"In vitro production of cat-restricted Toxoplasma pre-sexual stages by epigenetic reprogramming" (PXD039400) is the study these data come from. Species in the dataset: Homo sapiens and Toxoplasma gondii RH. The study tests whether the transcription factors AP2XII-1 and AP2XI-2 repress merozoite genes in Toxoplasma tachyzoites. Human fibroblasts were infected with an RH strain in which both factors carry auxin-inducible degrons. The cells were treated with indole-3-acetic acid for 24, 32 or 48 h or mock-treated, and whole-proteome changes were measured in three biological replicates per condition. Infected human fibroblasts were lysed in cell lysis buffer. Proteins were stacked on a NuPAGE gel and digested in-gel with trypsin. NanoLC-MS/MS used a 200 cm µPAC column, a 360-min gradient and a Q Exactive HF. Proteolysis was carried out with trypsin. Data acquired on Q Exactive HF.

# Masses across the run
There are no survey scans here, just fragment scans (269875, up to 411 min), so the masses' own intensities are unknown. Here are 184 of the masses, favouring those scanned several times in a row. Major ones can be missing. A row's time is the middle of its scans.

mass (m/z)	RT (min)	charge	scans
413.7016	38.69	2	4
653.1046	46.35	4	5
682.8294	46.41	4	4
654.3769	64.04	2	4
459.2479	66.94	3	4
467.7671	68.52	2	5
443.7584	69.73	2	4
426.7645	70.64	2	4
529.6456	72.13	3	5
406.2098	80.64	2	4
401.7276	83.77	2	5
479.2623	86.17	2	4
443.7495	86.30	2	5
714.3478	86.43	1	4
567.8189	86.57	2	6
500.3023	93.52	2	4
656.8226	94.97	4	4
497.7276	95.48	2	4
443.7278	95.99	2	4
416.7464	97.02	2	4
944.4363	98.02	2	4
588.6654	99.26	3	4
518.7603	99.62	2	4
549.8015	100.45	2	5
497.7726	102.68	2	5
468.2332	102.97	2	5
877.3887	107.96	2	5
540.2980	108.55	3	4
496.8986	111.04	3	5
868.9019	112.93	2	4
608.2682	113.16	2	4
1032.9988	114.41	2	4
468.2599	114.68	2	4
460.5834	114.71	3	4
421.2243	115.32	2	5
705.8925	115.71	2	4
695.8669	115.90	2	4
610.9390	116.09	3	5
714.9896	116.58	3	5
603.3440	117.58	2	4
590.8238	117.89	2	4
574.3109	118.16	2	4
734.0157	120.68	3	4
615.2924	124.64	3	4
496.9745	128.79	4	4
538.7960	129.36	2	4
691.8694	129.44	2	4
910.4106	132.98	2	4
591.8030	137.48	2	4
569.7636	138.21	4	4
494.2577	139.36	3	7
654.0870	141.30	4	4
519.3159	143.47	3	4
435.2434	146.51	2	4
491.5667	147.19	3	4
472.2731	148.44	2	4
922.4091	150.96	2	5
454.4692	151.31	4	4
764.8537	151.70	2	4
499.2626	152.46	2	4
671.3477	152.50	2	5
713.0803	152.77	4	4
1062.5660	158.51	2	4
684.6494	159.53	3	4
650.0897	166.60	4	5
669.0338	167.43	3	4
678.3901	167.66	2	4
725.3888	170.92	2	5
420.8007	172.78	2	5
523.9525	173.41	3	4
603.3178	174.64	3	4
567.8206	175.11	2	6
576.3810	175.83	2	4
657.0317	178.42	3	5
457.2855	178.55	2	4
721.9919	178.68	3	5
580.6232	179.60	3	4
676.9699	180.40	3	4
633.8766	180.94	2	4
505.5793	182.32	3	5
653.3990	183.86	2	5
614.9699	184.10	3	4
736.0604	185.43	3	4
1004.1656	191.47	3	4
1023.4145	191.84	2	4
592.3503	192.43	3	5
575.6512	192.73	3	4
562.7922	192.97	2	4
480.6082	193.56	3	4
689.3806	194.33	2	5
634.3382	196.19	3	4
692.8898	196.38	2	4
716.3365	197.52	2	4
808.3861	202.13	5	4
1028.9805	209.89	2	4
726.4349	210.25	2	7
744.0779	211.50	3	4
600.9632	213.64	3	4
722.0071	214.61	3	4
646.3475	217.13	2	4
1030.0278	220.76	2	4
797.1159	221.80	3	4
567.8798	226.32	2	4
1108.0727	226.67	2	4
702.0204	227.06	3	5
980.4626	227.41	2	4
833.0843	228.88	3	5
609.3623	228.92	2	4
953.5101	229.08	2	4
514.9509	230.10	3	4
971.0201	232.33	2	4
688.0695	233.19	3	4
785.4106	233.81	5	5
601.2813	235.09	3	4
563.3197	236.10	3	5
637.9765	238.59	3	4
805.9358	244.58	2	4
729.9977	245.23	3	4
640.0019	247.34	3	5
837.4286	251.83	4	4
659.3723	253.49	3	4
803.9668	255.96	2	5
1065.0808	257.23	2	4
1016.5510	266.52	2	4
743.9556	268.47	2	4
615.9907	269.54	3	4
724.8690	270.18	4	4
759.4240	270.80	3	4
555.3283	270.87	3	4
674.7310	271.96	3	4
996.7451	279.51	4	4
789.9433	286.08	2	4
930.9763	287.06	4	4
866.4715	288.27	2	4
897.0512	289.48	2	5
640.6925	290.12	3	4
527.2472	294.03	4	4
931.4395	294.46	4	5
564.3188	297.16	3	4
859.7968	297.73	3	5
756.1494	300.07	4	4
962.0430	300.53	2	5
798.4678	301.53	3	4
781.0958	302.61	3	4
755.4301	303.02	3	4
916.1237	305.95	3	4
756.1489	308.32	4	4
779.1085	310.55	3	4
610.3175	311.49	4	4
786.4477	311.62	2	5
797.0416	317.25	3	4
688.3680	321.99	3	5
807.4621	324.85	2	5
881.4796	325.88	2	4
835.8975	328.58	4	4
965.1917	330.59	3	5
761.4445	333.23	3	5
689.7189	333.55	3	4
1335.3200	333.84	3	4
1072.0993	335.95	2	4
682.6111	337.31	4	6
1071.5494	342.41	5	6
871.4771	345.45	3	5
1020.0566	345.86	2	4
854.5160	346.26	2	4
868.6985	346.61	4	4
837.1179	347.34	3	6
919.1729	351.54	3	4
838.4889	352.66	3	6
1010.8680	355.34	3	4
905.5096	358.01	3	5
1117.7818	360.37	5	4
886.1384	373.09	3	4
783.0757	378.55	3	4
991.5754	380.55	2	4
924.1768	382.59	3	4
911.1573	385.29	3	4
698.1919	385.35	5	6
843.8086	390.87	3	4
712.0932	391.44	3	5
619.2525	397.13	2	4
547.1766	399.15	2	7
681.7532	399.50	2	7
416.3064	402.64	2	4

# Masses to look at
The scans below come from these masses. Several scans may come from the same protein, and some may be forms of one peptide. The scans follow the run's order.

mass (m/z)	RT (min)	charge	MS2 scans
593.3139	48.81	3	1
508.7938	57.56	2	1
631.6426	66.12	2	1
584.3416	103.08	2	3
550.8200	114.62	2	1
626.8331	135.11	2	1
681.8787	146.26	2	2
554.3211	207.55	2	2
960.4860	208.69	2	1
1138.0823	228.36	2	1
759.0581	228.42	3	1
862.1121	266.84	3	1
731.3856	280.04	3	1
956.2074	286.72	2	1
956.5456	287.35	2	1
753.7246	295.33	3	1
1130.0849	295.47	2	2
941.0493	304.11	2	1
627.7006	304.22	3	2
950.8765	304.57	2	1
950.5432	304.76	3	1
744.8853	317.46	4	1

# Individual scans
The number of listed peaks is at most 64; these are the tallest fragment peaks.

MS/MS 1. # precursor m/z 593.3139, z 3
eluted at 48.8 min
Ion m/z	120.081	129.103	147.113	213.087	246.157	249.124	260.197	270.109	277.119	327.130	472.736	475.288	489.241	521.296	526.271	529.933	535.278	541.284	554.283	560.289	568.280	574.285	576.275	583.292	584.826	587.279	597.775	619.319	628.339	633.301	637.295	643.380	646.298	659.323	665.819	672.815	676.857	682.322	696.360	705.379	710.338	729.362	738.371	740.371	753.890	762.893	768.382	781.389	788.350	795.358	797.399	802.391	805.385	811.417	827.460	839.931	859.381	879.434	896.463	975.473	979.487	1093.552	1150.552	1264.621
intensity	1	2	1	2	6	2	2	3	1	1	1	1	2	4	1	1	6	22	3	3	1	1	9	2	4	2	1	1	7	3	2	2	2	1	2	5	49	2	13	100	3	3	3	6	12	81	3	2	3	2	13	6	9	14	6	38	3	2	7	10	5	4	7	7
What it could be:
#1 VGPDGPSQGRPSPAGSALK | very high, 99%
Protein: ER membrane protein complex subunit 1 (BN1205_043540, B9QF45, Toxoplasma gondii)
Identified fragments:
y15^2+: 705.379
y16^2+: 762.893
y18^2+: 839.931
y17^3+: 541.284
y17^2+: 811.417
y16-H2O^2+: 753.890
y13^2+: 628.339
y9: 827.460
y12^2+: 584.826
y18^3+: 560.289
int(GPD): 270.109
int(PD): 213.087
b9: 795.358
a2: 129.103
y7: 643.380
y2: 260.197
int(GPDG): 327.130
b12^2+: 568.280
int(PSQGR): 526.271
y1: 147.113
y5: 475.288

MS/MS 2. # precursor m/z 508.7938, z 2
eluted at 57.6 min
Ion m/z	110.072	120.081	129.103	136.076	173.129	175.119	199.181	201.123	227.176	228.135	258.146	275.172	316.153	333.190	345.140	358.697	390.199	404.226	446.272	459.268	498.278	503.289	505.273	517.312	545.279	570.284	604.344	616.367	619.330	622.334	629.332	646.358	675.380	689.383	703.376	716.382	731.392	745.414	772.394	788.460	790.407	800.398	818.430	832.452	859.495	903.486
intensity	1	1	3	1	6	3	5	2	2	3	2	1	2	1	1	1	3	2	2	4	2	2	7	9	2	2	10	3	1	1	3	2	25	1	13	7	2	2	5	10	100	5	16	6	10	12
What it could be:
#1 LLSGEALSAR | very high, 99%
Protein: ER membrane protein complex subunit 1 (BN1205_043540, B9QF45, Toxoplasma gondii)
Identified fragments:
y8: 790.407
y7: 703.376
y9: 903.486
y5: 517.312
int(LS-CO): 173.129
a2: 199.181
y8-H2O: 772.394
y1: 175.119
y6-NH3: 629.332
y6: 646.358
y4: 446.272
int(LSG): 258.146
b2: 227.176
int(LS): 201.123
y3: 333.190
int(SGEA): 345.140

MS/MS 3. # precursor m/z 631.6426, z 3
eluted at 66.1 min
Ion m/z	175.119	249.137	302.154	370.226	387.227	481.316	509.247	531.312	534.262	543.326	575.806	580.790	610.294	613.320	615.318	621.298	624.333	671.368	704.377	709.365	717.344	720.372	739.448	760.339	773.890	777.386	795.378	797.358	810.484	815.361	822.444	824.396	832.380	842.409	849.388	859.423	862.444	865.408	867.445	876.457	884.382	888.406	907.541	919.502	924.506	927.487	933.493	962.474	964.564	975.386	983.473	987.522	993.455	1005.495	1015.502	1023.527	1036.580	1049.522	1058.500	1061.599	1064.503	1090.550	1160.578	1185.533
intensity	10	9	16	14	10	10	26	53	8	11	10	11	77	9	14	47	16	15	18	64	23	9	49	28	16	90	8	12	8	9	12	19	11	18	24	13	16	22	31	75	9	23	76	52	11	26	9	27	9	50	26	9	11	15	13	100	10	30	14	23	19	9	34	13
What it could be:
#1 ASSTLDASHFVGVSSTNGR | very high, 99%
Protein: ER membrane protein complex subunit 1 (BN1205_043540, B9QF45, Toxoplasma gondii)
Identified fragments:
y10: 1023.527
y8: 777.386
y9: 876.457
y6: 621.298
y11: 1160.578
y14^2+: 717.344
y16^2+: 824.396
y15^2+: 773.890
y10-H2O: 1005.495
y9-NH3: 859.423
y11^2+: 580.790
y1: 175.119
y7: 720.372
y5: 534.262

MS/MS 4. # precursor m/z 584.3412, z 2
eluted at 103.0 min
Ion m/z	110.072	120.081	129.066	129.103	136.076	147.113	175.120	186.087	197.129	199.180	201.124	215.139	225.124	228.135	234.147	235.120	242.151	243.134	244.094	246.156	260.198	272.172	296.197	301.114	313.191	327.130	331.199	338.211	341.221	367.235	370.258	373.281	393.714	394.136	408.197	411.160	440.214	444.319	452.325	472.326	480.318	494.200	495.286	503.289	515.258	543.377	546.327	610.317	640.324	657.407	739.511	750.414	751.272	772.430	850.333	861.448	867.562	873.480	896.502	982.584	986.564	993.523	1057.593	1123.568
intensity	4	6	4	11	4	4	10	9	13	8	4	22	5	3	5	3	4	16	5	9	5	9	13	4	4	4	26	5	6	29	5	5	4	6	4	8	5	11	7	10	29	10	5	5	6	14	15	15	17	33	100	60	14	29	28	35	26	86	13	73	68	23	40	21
What it could be:
#1 GQDGAPVVAILK | very high, 99%
Protein: ER membrane protein complex subunit 1 (BN1205_043540, B9QF45, Toxoplasma gondii)
Identified fragments:
y7: 739.511
int(PVVAI): 480.318
int(APVV): 367.235
y9: 867.562
int(PVV): 296.197
y4: 444.319
y1-H2O: 129.103
b2: 186.087
b5-H2O: 411.160
int(DGA): 244.094
y7^2+: 370.258
y2: 260.198
y3: 373.281
b3: 301.114
y1: 147.113

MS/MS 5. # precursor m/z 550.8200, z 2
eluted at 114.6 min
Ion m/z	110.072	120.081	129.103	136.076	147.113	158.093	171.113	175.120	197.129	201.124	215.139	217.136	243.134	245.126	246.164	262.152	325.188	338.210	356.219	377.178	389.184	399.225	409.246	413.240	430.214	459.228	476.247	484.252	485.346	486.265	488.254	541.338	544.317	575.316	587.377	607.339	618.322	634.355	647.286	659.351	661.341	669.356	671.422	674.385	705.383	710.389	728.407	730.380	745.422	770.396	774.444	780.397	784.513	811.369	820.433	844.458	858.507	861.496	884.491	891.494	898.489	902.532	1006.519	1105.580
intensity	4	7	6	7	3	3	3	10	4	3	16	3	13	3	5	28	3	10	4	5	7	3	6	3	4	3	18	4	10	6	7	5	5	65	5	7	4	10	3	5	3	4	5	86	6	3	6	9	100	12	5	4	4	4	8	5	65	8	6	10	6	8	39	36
What it could be:
#1 ELLAVVVDSR | very high, 99%
Protein: ER membrane protein complex subunit 1 (BN1205_043540, B9QF45, Toxoplasma gondii)
Identified fragments:
y7: 745.422
y6: 674.385
y8: 858.507
y5: 575.316
y2: 262.152
y4: 476.247
a2: 215.139
b2: 243.134
b3-H2O: 338.210
y1: 175.120
b4-H2O: 409.246
y3: 377.178
b3: 356.219
int(AV): 171.113
y2-NH3: 245.126
int(VVVD): 413.240
y1-NH3: 158.093

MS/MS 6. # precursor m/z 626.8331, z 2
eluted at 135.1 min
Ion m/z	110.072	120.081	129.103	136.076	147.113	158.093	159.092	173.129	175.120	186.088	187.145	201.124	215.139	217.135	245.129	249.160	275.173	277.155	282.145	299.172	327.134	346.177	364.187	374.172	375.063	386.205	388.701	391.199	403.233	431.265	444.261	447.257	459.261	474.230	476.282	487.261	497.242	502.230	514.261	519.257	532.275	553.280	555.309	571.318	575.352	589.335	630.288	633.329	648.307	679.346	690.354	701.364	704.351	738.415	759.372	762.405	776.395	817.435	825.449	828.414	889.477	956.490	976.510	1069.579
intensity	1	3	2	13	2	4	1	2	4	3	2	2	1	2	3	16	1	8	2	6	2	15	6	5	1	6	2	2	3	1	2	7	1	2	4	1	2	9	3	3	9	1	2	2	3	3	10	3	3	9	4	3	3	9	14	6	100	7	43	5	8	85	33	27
What it could be:
#1 YLSLPFEQQK | very high, 99%
Protein: ER membrane protein complex subunit 1 (BN1205_043540, B9QF45, Toxoplasma gondii)
Identified fragments:
y6: 776.395
y8: 976.510
a2: 249.160
b3-H2O: 346.177
y6-NH3: 759.372
imm(Y): 136.076
int(PFEQQ): 630.288
int(PFEQ): 502.230
y5: 679.346
y4: 532.275
b2: 277.155
y7: 889.477
y3-NH3: 386.205
b3: 364.187
int(PFE): 374.172
y4-H2O: 514.261
y3: 403.233
imm(F): 120.081
int(PF): 245.129
y1-H2O: 129.103
int(LS): 201.124
y6^2+: 388.701
int(LS-CO): 173.129
int(PF-CO): 217.135
y1: 147.113
y2: 275.173
b4-H2O: 459.261
Probably mixed in: NAIMSYVLTSR (2+, m/z 627.83): y1 175.120, b2 186.088, b3 299.172, y4 476.282, y5 575.352, y6 738.415, y7 825.449, y8 956.490, y9 1069.579

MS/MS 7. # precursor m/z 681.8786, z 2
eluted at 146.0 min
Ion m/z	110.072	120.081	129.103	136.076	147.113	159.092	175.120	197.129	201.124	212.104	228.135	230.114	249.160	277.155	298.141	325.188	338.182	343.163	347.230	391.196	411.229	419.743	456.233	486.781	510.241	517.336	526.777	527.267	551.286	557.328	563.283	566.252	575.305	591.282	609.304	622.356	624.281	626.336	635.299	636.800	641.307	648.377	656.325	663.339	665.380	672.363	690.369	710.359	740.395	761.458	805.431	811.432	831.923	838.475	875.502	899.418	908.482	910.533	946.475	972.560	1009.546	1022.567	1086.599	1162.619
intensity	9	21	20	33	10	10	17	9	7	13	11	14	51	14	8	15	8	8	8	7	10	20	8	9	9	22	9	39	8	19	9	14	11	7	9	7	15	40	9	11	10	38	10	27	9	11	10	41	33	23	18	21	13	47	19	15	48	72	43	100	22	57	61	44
What it could be:
#1 YINPNLMAVVTK | very high, 99%
Protein: ER membrane protein complex subunit 1 (BN1205_043540, B9QF45, Toxoplasma gondii)
Identified fragments:
y9: 972.560
y10: 1086.599
a2: 249.160
int(PNLMAV): 626.336
int(PNLMA): 527.267
y6: 648.377
imm(Y): 136.076
y7: 761.458
y5: 517.336
y1-H2O: 129.103
y8: 875.502
int(INP): 325.188
b2: 277.155
y1: 147.113
y9^2+: 486.781
y3: 347.230
b3: 391.196

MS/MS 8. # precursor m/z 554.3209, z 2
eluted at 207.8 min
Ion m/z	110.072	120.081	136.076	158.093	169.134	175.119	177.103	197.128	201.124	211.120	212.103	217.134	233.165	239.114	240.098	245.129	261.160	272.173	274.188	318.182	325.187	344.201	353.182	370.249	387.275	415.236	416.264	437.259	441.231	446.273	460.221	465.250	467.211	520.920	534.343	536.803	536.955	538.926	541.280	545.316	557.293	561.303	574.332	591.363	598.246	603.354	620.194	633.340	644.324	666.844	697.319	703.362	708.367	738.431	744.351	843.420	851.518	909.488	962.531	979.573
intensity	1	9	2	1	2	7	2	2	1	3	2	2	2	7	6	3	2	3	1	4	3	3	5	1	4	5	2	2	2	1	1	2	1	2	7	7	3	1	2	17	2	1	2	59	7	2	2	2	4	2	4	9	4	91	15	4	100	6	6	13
What it could be:
#1 QQLFGFLVR | very high, 99%
Protein: ER membrane protein complex subunit 1 (BN1205_043540, B9QF45, Toxoplasma gondii)
Identified fragments:
y7: 851.518
y6: 738.431
y5: 591.363
parent-H2O^2+: 545.316
y8: 979.573
b6-H2O: 703.362
imm(F): 120.081
y4: 534.343
b2-H2O: 239.114
y1: 175.119
b2-NH3: 240.098
b3-NH3: 353.182
y3: 387.275
int(LFG): 318.182
int(LFGF): 465.250
int(LF-CO): 233.165
int(LF): 261.160
y5-NH3: 574.332
y2: 274.188
y1-NH3: 158.093
y3-NH3: 370.249

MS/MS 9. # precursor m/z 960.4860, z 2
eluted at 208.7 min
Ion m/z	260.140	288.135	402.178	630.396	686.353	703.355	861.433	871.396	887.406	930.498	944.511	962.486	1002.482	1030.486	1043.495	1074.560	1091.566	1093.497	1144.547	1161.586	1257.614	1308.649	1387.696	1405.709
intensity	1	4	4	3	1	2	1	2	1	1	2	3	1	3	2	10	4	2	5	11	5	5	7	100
What it could be:
#1 TWNIPFSGSGQDLIASAR | high, 90%
Protein: ER membrane protein complex subunit 1 (BN1205_043540, B9QF45, Toxoplasma gondii)
Identified fragments:
y14: 1405.709
y12: 1161.586
y11: 1074.560
y14-H2O: 1387.696
y13: 1308.649
y12-NH3: 1144.547
b3: 402.178
b2: 288.135
y6: 630.396
y14^2+: 703.355
a2: 260.140
y9: 930.498

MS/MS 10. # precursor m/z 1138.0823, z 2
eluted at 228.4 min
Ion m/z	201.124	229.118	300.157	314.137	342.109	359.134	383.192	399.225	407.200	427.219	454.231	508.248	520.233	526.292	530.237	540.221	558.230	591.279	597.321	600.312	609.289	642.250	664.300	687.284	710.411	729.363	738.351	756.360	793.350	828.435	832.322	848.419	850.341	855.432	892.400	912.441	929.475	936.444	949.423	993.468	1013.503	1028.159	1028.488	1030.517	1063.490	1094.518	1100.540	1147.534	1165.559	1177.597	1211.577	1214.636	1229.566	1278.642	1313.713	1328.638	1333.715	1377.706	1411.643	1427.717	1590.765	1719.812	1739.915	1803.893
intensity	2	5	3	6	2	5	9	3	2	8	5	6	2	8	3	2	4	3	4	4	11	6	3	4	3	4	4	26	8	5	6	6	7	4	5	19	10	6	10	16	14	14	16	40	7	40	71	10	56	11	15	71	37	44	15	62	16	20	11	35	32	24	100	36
What it could be:
#1 DLATAPTDLVLATTVENDM[Oxidation]LR | very high, 99%
Protein: ER membrane protein complex subunit 1 (BN1205_043540, B9QF45, Toxoplasma gondii)
Identified fragments:
y16-CH4SO: 1739.915
y11-CH4SO: 1214.636
y10: 1165.559
y11: 1278.642
y9-CH4SO: 1030.517
y9: 1094.518
y16: 1803.893
y12: 1377.706
y8: 993.468
y12-CH4SO: 1313.713
y10-H2O: 1147.534
y17-NH3^2+: 929.475
b4-H2O: 383.192
int(PTDL): 427.219
y6: 793.350
int(PTD): 314.137
b5-H2O: 454.231
b2: 229.118
y5-CH4SO: 600.312
y5: 664.300
b3: 300.157
a2: 201.124

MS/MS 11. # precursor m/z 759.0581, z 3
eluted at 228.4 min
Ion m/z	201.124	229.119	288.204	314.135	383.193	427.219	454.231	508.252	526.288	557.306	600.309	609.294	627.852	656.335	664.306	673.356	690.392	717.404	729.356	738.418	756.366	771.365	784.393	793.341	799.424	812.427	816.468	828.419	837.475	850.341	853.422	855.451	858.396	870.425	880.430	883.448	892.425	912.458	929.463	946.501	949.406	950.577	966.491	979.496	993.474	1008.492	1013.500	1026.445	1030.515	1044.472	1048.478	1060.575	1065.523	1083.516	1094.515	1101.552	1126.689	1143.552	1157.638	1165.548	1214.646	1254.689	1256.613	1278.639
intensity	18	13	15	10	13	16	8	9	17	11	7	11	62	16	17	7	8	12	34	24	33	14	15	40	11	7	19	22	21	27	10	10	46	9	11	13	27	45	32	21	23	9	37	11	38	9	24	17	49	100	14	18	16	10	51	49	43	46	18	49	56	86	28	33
The same neutral mass as scan 10, in a different charge state and at about the same time. The peaks in common include scan 10's b2, y5, y6, y8, y9, y10 and y11.
What it could be:
#1 DLATAPTDLVLATTVENDM[Oxidation]LR | high, 90%
Protein: ER membrane protein complex subunit 1 (BN1205_043540, B9QF45, Toxoplasma gondii)
Identified fragments:
y11-CH4SO: 1214.646
y9: 1094.515
y9-CH4SO: 1030.515
y10: 1165.548
y10-CH4SO: 1101.552
y6: 793.341
y8: 993.474
y6-CH4SO: 729.356
y11: 1278.639
y17-NH3^2+: 929.463
y7: 892.425
y7-CH4SO: 828.419
a2: 201.124
int(PTDLV): 526.288
y5: 664.306
int(PTDL): 427.219
y2: 288.204
b2: 229.119
b4-H2O: 383.193
b10-H2O: 979.496
b9-H2O: 880.430
int(PTD): 314.135
b5-H2O: 454.231
y5-CH4SO: 600.309

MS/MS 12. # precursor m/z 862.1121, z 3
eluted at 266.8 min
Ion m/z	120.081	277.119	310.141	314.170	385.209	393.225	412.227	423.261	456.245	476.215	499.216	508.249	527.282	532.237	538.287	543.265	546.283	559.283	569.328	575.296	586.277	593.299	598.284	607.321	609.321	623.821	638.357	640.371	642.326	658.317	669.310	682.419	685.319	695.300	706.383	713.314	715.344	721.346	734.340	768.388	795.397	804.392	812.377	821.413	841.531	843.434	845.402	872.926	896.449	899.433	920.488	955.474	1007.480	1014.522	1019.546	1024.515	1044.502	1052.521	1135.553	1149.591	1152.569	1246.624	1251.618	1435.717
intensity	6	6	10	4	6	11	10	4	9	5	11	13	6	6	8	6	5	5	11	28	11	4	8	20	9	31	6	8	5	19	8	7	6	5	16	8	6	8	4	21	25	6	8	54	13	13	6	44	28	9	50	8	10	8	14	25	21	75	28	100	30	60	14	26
What it could be:
#1 LALEAALASPPDPSVQQTWADYLK | high, 90%
Protein: ER membrane protein complex subunit 1 (BN1205_043540, B9QF45, Toxoplasma gondii)
Identified fragments:
y15^2+: 872.926
y9: 1152.569
y7: 896.449
y9-NH3: 1135.553
y12: 1435.717
y8: 1024.515
y6: 795.397
y10: 1251.618
b6: 569.328
y8-NH3: 1007.480
int(PPD): 310.141
y5: 609.321
y4: 538.287
b7: 682.419
int(ALEA): 385.209
y3: 423.261
int(ALE): 314.170

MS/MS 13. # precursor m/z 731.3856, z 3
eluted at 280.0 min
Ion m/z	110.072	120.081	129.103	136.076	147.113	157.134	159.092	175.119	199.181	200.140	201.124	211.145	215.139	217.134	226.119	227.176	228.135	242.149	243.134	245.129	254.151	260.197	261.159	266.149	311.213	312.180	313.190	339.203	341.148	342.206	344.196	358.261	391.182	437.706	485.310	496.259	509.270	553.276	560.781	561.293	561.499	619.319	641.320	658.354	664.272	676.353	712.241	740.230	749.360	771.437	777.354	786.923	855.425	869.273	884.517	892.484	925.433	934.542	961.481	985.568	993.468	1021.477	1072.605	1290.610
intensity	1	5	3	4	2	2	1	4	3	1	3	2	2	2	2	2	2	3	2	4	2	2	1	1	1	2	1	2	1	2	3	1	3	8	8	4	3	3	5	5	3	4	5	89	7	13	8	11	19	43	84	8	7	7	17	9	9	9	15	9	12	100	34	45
What it could be:
#1 RDW[Dioxidation]SSLPFVSTLLPSGLER | moderate, 80%
Protein: ER membrane protein complex subunit 1 (BN1205_043540, B9QF45, Toxoplasma gondii), if the peptide is right
Identified fragments:
b8: 1021.477
y6: 658.354
b6: 777.354
b11-H2O: 1290.610
y7: 771.437
y10: 1072.605
a6: 749.360
y8: 884.517
y9: 985.568
b7^2+: 437.706
b5: 664.272
y6-NH3: 641.320
y5: 561.293
imm(F): 120.081
b9^2+: 560.781
y1: 175.119
int(PF): 245.129
int(SL): 201.124
int(LL-CO): 199.181
int(PFV): 344.196
int(PF-CO): 217.134
int(LL): 227.176
int(LP): 211.145
int(LE): 243.134
int(TL): 215.139
imm(W): 159.092

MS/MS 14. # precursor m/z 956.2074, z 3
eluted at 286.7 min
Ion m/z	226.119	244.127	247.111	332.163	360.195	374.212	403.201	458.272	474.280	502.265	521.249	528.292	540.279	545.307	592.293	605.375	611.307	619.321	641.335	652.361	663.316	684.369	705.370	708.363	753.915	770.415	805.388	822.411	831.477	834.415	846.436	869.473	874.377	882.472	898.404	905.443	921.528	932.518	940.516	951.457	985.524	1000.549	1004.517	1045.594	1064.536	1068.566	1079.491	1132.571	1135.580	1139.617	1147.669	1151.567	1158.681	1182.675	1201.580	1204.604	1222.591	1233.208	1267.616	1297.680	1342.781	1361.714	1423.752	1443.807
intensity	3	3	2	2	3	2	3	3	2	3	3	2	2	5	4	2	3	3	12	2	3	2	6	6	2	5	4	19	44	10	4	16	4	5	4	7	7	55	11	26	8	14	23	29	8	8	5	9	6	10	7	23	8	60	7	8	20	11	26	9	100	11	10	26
What it could be:
#1 LAM[Oxidation]AVAQQRPLGAVTPSLITPELIFGR with an M+1 precursor | high, 90%
Protein: ER membrane protein complex subunit 1 (BN1205_043540, B9QF45, Toxoplasma gondii)
Identified fragments:
y12: 1342.781
y22^2+: 1182.675
y8: 932.518
y7: 831.477
y9: 1045.594
y13: 1443.807
y10: 1158.681
b9: 985.524
b9-CH4SO: 921.528
b5: 502.265
b4: 403.201
y4-H2O: 474.280
b15-NH3^2+: 753.915
b3: 332.163
y5: 605.375

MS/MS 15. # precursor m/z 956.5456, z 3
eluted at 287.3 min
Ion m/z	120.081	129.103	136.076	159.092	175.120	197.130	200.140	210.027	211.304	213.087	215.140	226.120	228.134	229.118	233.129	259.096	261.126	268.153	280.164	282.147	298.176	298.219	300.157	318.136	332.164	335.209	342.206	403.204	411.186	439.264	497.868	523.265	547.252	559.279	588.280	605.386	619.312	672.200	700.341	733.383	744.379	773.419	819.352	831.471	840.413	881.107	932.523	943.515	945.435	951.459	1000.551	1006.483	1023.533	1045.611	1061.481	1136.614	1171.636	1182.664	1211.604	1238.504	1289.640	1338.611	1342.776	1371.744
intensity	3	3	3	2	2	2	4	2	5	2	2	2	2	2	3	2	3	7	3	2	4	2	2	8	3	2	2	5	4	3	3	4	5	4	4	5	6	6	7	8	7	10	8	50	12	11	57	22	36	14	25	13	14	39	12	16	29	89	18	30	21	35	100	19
What it could be:
#1 LAM[Oxidation]AVAQQRPLGAVTPSLITPELIFGR with an M+2 precursor | high, 90%
Protein: ER membrane protein complex subunit 1 (BN1205_043540, B9QF45, Toxoplasma gondii)
Identified fragments:
y12: 1342.776
y22^2+: 1182.664
y8: 932.523
y7: 831.471
y9: 1045.611
y5: 605.386
b4: 403.204
int(VTP): 298.176
int(VTP-H2O): 280.164
imm(F): 120.081
b3: 332.164
y1: 175.120
int(GAV): 228.134
int(IT): 215.140
int(IT-H2O): 197.130

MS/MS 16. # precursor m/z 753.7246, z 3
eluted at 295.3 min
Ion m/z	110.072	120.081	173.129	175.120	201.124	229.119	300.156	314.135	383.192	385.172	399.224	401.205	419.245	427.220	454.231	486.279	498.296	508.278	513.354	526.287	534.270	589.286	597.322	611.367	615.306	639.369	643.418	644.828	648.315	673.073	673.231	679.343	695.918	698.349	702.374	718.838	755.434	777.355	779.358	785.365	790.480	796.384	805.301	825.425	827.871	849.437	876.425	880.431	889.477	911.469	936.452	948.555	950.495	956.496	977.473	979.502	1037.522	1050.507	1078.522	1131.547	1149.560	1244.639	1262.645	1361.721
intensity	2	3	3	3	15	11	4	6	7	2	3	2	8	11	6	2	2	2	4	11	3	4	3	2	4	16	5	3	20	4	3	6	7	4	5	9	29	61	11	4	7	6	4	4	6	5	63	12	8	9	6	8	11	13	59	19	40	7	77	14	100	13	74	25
Against scan 10, this peptide measures about 16.00 Da lighter. Recurring here: scan 10's b2 and b3. Shifted by that mass: scan 10's y5 to 648.315, y6 to 777.355, y8 to 977.473, y9 to 1078.522, y10 to 1149.560.
What it could be:
#1 DLATAPTDLVLATTVENDMLR | very high, 99%
Protein: ER membrane protein complex subunit 1 (BN1205_043540, B9QF45, Toxoplasma gondii)
Identified fragments:
y10: 1149.560
y9: 1078.522
y11: 1262.645
y7: 876.425
y6: 777.355
y8: 977.473
y12: 1361.721
y5: 648.315
b10-H2O: 979.502
int(PTDLVL): 639.369
a2: 201.124
y10-H2O: 1131.547
y11-H2O: 1244.639
int(PTDLV): 526.287
b2: 229.119
int(PTDL): 427.220
y3: 419.245
b4-H2O: 383.192
int(PTD): 314.135
b5-H2O: 454.231
b3: 300.156
b8: 785.365
y4: 534.270
y1: 175.120
b4: 401.205
int(APTD): 385.172

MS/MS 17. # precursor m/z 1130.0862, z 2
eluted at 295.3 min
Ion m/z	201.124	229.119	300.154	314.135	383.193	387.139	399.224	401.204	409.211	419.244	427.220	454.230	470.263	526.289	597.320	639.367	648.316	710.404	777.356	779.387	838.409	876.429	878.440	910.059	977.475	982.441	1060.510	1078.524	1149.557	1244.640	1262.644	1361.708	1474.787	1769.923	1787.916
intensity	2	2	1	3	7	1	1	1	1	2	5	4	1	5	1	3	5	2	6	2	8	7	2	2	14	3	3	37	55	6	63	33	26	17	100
The same neutral mass as scan 16, at another charge and at about the same time. Recurring here: that scan's y5, y6, y7, y8, y9, y10, y11 and y12.
What it could be:
#1 DLATAPTDLVLATTVENDMLR | very high, 99%
Protein: ER membrane protein complex subunit 1 (BN1205_043540, B9QF45, Toxoplasma gondii)
Identified fragments:
y16: 1787.916
y11: 1262.644
y10: 1149.557
y9: 1078.524
y12: 1361.708
y13: 1474.787
y16-H2O: 1769.923
y8: 977.475
y7: 876.429
b4-H2O: 383.193
y6: 777.356
y11-H2O: 1244.640
y5: 648.316
int(PTDLV): 526.289
int(PTDL): 427.220
b5-H2O: 454.230
y9-H2O: 1060.510
int(PTD): 314.135
b2: 229.119
y3: 419.244
a2: 201.124
b3: 300.154
b4: 401.204

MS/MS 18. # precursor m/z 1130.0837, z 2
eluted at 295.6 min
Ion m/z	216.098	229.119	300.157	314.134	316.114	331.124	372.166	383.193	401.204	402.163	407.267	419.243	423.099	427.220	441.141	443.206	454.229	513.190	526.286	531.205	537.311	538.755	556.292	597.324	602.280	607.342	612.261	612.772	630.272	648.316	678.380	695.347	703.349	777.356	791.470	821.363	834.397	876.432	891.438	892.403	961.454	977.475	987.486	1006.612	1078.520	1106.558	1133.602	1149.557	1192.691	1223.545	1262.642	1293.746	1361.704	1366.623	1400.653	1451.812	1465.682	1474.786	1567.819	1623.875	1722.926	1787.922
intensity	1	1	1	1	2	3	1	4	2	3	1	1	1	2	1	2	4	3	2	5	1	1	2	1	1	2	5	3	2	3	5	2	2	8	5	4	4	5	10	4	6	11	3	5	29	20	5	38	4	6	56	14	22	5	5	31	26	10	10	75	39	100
Same neutral mass as scan 16, in a different charge state and at about the same time. Recurring here: scan 16's y5, y6, y7, y8, y9, y10, y11 and y12.
What it could be:
#1 DLATAPTDLVLATTVENDMLR | very high, 99%
Protein: ER membrane protein complex subunit 1 (BN1205_043540, B9QF45, Toxoplasma gondii)
Identified fragments:
y16: 1787.922
y11: 1262.642
y10: 1149.557
y9: 1078.520
y12: 1361.704
y8: 977.475
y13: 1474.786
y6: 777.356
y7: 876.432
b5-H2O: 454.229
b4-H2O: 383.193
y5: 648.316
int(PTDL): 427.220
int(PTDLV): 526.286
b4: 401.204
y3: 419.243
int(PTD): 314.134
b3: 300.157
b2: 229.119

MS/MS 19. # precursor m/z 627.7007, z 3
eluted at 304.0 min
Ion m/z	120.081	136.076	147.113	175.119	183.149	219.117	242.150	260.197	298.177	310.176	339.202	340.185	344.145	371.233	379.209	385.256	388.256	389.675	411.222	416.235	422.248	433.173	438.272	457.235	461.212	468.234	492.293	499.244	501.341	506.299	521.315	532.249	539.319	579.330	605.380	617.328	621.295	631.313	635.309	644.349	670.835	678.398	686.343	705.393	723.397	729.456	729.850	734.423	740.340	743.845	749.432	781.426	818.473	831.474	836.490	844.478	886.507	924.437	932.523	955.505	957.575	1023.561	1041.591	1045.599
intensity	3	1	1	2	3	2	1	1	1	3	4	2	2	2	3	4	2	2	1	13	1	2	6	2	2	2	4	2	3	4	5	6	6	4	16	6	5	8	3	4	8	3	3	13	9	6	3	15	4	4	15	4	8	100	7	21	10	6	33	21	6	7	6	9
What it could be:
#1 PLGAVTPSLITPELIFGR | very high, 99%
Protein: ER membrane protein complex subunit 1 (BN1205_043540, B9QF45, Toxoplasma gondii)
Identified fragments:
y7: 831.474
y8: 932.523
y5: 605.380
y6: 734.423
b8-H2O: 705.393
y7^2+: 416.235
b8: 723.397
y9: 1045.599
b9-H2O: 818.473
b9: 836.490
b6: 539.319
b5: 438.272
b6-H2O: 521.315
y4: 492.293
b4: 339.202
imm(F): 120.081
y3: 379.209
a2: 183.149
y1: 175.119
int(PEL): 340.185
int(LGA): 242.150
int(VTP): 298.177

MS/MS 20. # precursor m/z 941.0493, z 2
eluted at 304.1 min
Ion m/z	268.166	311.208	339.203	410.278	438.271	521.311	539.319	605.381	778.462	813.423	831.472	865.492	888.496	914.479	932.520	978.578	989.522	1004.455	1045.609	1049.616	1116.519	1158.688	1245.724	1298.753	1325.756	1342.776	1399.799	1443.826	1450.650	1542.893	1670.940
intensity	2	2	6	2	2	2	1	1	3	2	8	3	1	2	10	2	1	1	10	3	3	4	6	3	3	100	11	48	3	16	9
Same neutral mass as scan 19, in a different charge state and at about the same time. Shared peaks include that scan's b4, b5, b6, y5, y7, y8 and y9.
What it could be:
#1 PLGAVTPSLITPELIFGR | very high, 99%
Protein: ER membrane protein complex subunit 1 (BN1205_043540, B9QF45, Toxoplasma gondii)
Identified fragments:
y12: 1342.776
y13: 1443.826
y14: 1542.893
y8: 932.520
y9: 1045.609
y16: 1670.940
y7: 831.472
y11: 1245.724
b4: 339.203
y10: 1158.688
y12-NH3: 1325.756
b3: 268.166
b6-H2O: 521.311
b5: 438.271
a5: 410.278
a4: 311.208
b6: 539.319
y5: 605.381

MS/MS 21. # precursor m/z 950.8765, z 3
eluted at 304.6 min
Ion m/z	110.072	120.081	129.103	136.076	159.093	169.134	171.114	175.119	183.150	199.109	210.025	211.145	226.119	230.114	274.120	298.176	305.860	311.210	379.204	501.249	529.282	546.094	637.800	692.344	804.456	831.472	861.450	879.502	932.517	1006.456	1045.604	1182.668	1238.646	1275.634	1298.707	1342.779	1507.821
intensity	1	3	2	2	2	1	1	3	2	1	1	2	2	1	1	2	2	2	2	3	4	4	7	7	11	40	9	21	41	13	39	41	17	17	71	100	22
What it could be:
#1 LAMAVAQQRPLGAVTPSLITPELIFGR with an M+1 precursor | high, 90%
Protein: ER membrane protein complex subunit 1 (BN1205_043540, B9QF45, Toxoplasma gondii)
Identified fragments:
y12: 1342.779
y8: 932.517
y22^2+: 1182.668
y7: 831.472
y9: 1045.604
b15: 1507.821
y1: 175.119
imm(F): 120.081
int(VTP): 298.176
y3: 379.204
int(PL-CO): 183.150
int(PL): 211.145
int(AMA): 274.120
int(AV): 171.114
int(TP): 199.109

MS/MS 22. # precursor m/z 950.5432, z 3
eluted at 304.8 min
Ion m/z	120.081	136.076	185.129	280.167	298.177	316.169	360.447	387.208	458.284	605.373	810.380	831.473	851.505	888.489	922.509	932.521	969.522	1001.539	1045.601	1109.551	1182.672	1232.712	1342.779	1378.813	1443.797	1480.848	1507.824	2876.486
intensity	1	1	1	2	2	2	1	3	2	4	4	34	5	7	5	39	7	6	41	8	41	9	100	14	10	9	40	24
Relative to scan 20, this peptide measures about 968.52 Da heavier. Shared peaks include that scan's y5, y7, y8, y9, y12 and y13. Moved by the same mass: that scan's b6 to 1507.824 (b15 here).
What it could be:
#1 LAMAVAQQRPLGAVTPSLITPELIFGR | high, 90%
Protein: ER membrane protein complex subunit 1 (BN1205_043540, B9QF45, Toxoplasma gondii)
Identified fragments:
y12: 1342.779
y9: 1045.601
y22^2+: 1182.672
b15: 1507.824
y8: 932.521
y7: 831.473
y13: 1443.797
b9: 969.522
y5: 605.373
b4: 387.208
b3: 316.169
int(VTP): 298.177
int(VTP-H2O): 280.167
imm(F): 120.081
b2: 185.129

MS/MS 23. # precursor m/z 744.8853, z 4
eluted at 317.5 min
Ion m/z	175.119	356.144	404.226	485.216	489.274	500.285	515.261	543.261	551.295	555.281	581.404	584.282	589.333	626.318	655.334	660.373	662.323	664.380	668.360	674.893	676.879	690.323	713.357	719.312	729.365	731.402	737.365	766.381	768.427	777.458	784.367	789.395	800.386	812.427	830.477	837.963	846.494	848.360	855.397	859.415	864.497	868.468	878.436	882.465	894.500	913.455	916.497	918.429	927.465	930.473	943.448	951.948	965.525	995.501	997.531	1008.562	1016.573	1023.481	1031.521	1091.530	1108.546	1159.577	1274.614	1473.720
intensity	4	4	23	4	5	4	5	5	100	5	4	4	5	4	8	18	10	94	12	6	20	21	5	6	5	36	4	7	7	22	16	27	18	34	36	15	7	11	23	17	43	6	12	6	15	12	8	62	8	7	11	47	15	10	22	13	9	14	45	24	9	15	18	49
What it could be:
#1 YELHFVELQDAQKDEGPLSIIFSAAR | very high, 99%
Protein: ER membrane protein complex subunit 1 (BN1205_043540, B9QF45, Toxoplasma gondii)
Identified fragments:
y5: 551.295
y6: 664.380
b7: 918.429
b12: 1473.720
b16^2+: 951.948
b8: 1031.521
y8: 864.497
b6: 789.395
b19-H2O^2+: 1091.530
y4: 404.226
y7: 777.458
b5: 690.323
b10: 1274.614
b9: 1159.577
b16-NH3^2+: 943.448
y8-H2O: 846.494
int(FVEL): 489.274
a4: 515.261
b4: 543.261
b12^2+: 737.365
y1: 175.119

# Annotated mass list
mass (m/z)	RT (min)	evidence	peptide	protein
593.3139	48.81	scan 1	VGPDGPSQGRPSPAGSALK	ER membrane protein complex subunit 1 (B9QF45)
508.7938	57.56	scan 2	LLSGEALSAR	ER membrane protein complex subunit 1 (B9QF45)
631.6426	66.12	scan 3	ASSTLDASHFVGVSSTNGR	ER membrane protein complex subunit 1 (B9QF45)
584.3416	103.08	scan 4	GQDGAPVVAILK	ER membrane protein complex subunit 1 (B9QF45)
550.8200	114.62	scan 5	ELLAVVVDSR	ER membrane protein complex subunit 1 (B9QF45)
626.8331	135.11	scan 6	YLSLPFEQQK	ER membrane protein complex subunit 1 (B9QF45)
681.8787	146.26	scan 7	YINPNLMAVVTK	ER membrane protein complex subunit 1 (B9QF45)
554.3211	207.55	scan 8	QQLFGFLVR	ER membrane protein complex subunit 1 (B9QF45)
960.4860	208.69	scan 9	TWNIPFSGSGQDLIASAR	ER membrane protein complex subunit 1 (B9QF45)
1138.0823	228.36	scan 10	DLATAPTDLVLATTVENDM[Oxidation]LR	ER membrane protein complex subunit 1 (B9QF45)
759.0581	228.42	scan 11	DLATAPTDLVLATTVENDM[Oxidation]LR	ER membrane protein complex subunit 1 (B9QF45)
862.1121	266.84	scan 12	LALEAALASPPDPSVQQTWADYLK	ER membrane protein complex subunit 1 (B9QF45)
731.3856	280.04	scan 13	RDW[Dioxidation]SSLPFVSTLLPSGLER (uncertain)	ER membrane protein complex subunit 1 (B9QF45), if the peptide is right
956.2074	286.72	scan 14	LAM[Oxidation]AVAQQRPLGAVTPSLITPELIFGR with an M+1 precursor	ER membrane protein complex subunit 1 (B9QF45)
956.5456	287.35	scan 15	LAM[Oxidation]AVAQQRPLGAVTPSLITPELIFGR with an M+2 precursor	ER membrane protein complex subunit 1 (B9QF45)
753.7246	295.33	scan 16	DLATAPTDLVLATTVENDMLR	ER membrane protein complex subunit 1 (B9QF45)
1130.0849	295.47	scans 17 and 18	DLATAPTDLVLATTVENDMLR	ER membrane protein complex subunit 1 (B9QF45)
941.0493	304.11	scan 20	PLGAVTPSLITPELIFGR	ER membrane protein complex subunit 1 (B9QF45)
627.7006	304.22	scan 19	PLGAVTPSLITPELIFGR	ER membrane protein complex subunit 1 (B9QF45)
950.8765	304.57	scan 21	LAMAVAQQRPLGAVTPSLITPELIFGR with an M+1 precursor	ER membrane protein complex subunit 1 (B9QF45)
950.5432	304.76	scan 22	LAMAVAQQRPLGAVTPSLITPELIFGR	ER membrane protein complex subunit 1 (B9QF45)
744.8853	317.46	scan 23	YELHFVELQDAQKDEGPLSIIFSAAR	ER membrane protein complex subunit 1 (B9QF45)

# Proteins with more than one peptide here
- Scans 1, 2, 3, 4, 5, 6, 7, 8, 9, 10, 11, 12, 14, 15, 16, 17, 18, 19, 20, 21, 22 and 23: 14 peptides of ER membrane protein complex subunit 1 (BN1205_043540, B9QF45, Toxoplasma gondii). These scans cover residues 190-201, 426-446, 460-469, 475-511, 579-602, 768-786, 793-811, 830-839, 949-957, 979-996, 1019-1030 and 1092-1117 of its 1306 residues. Scan 13 may belong here too.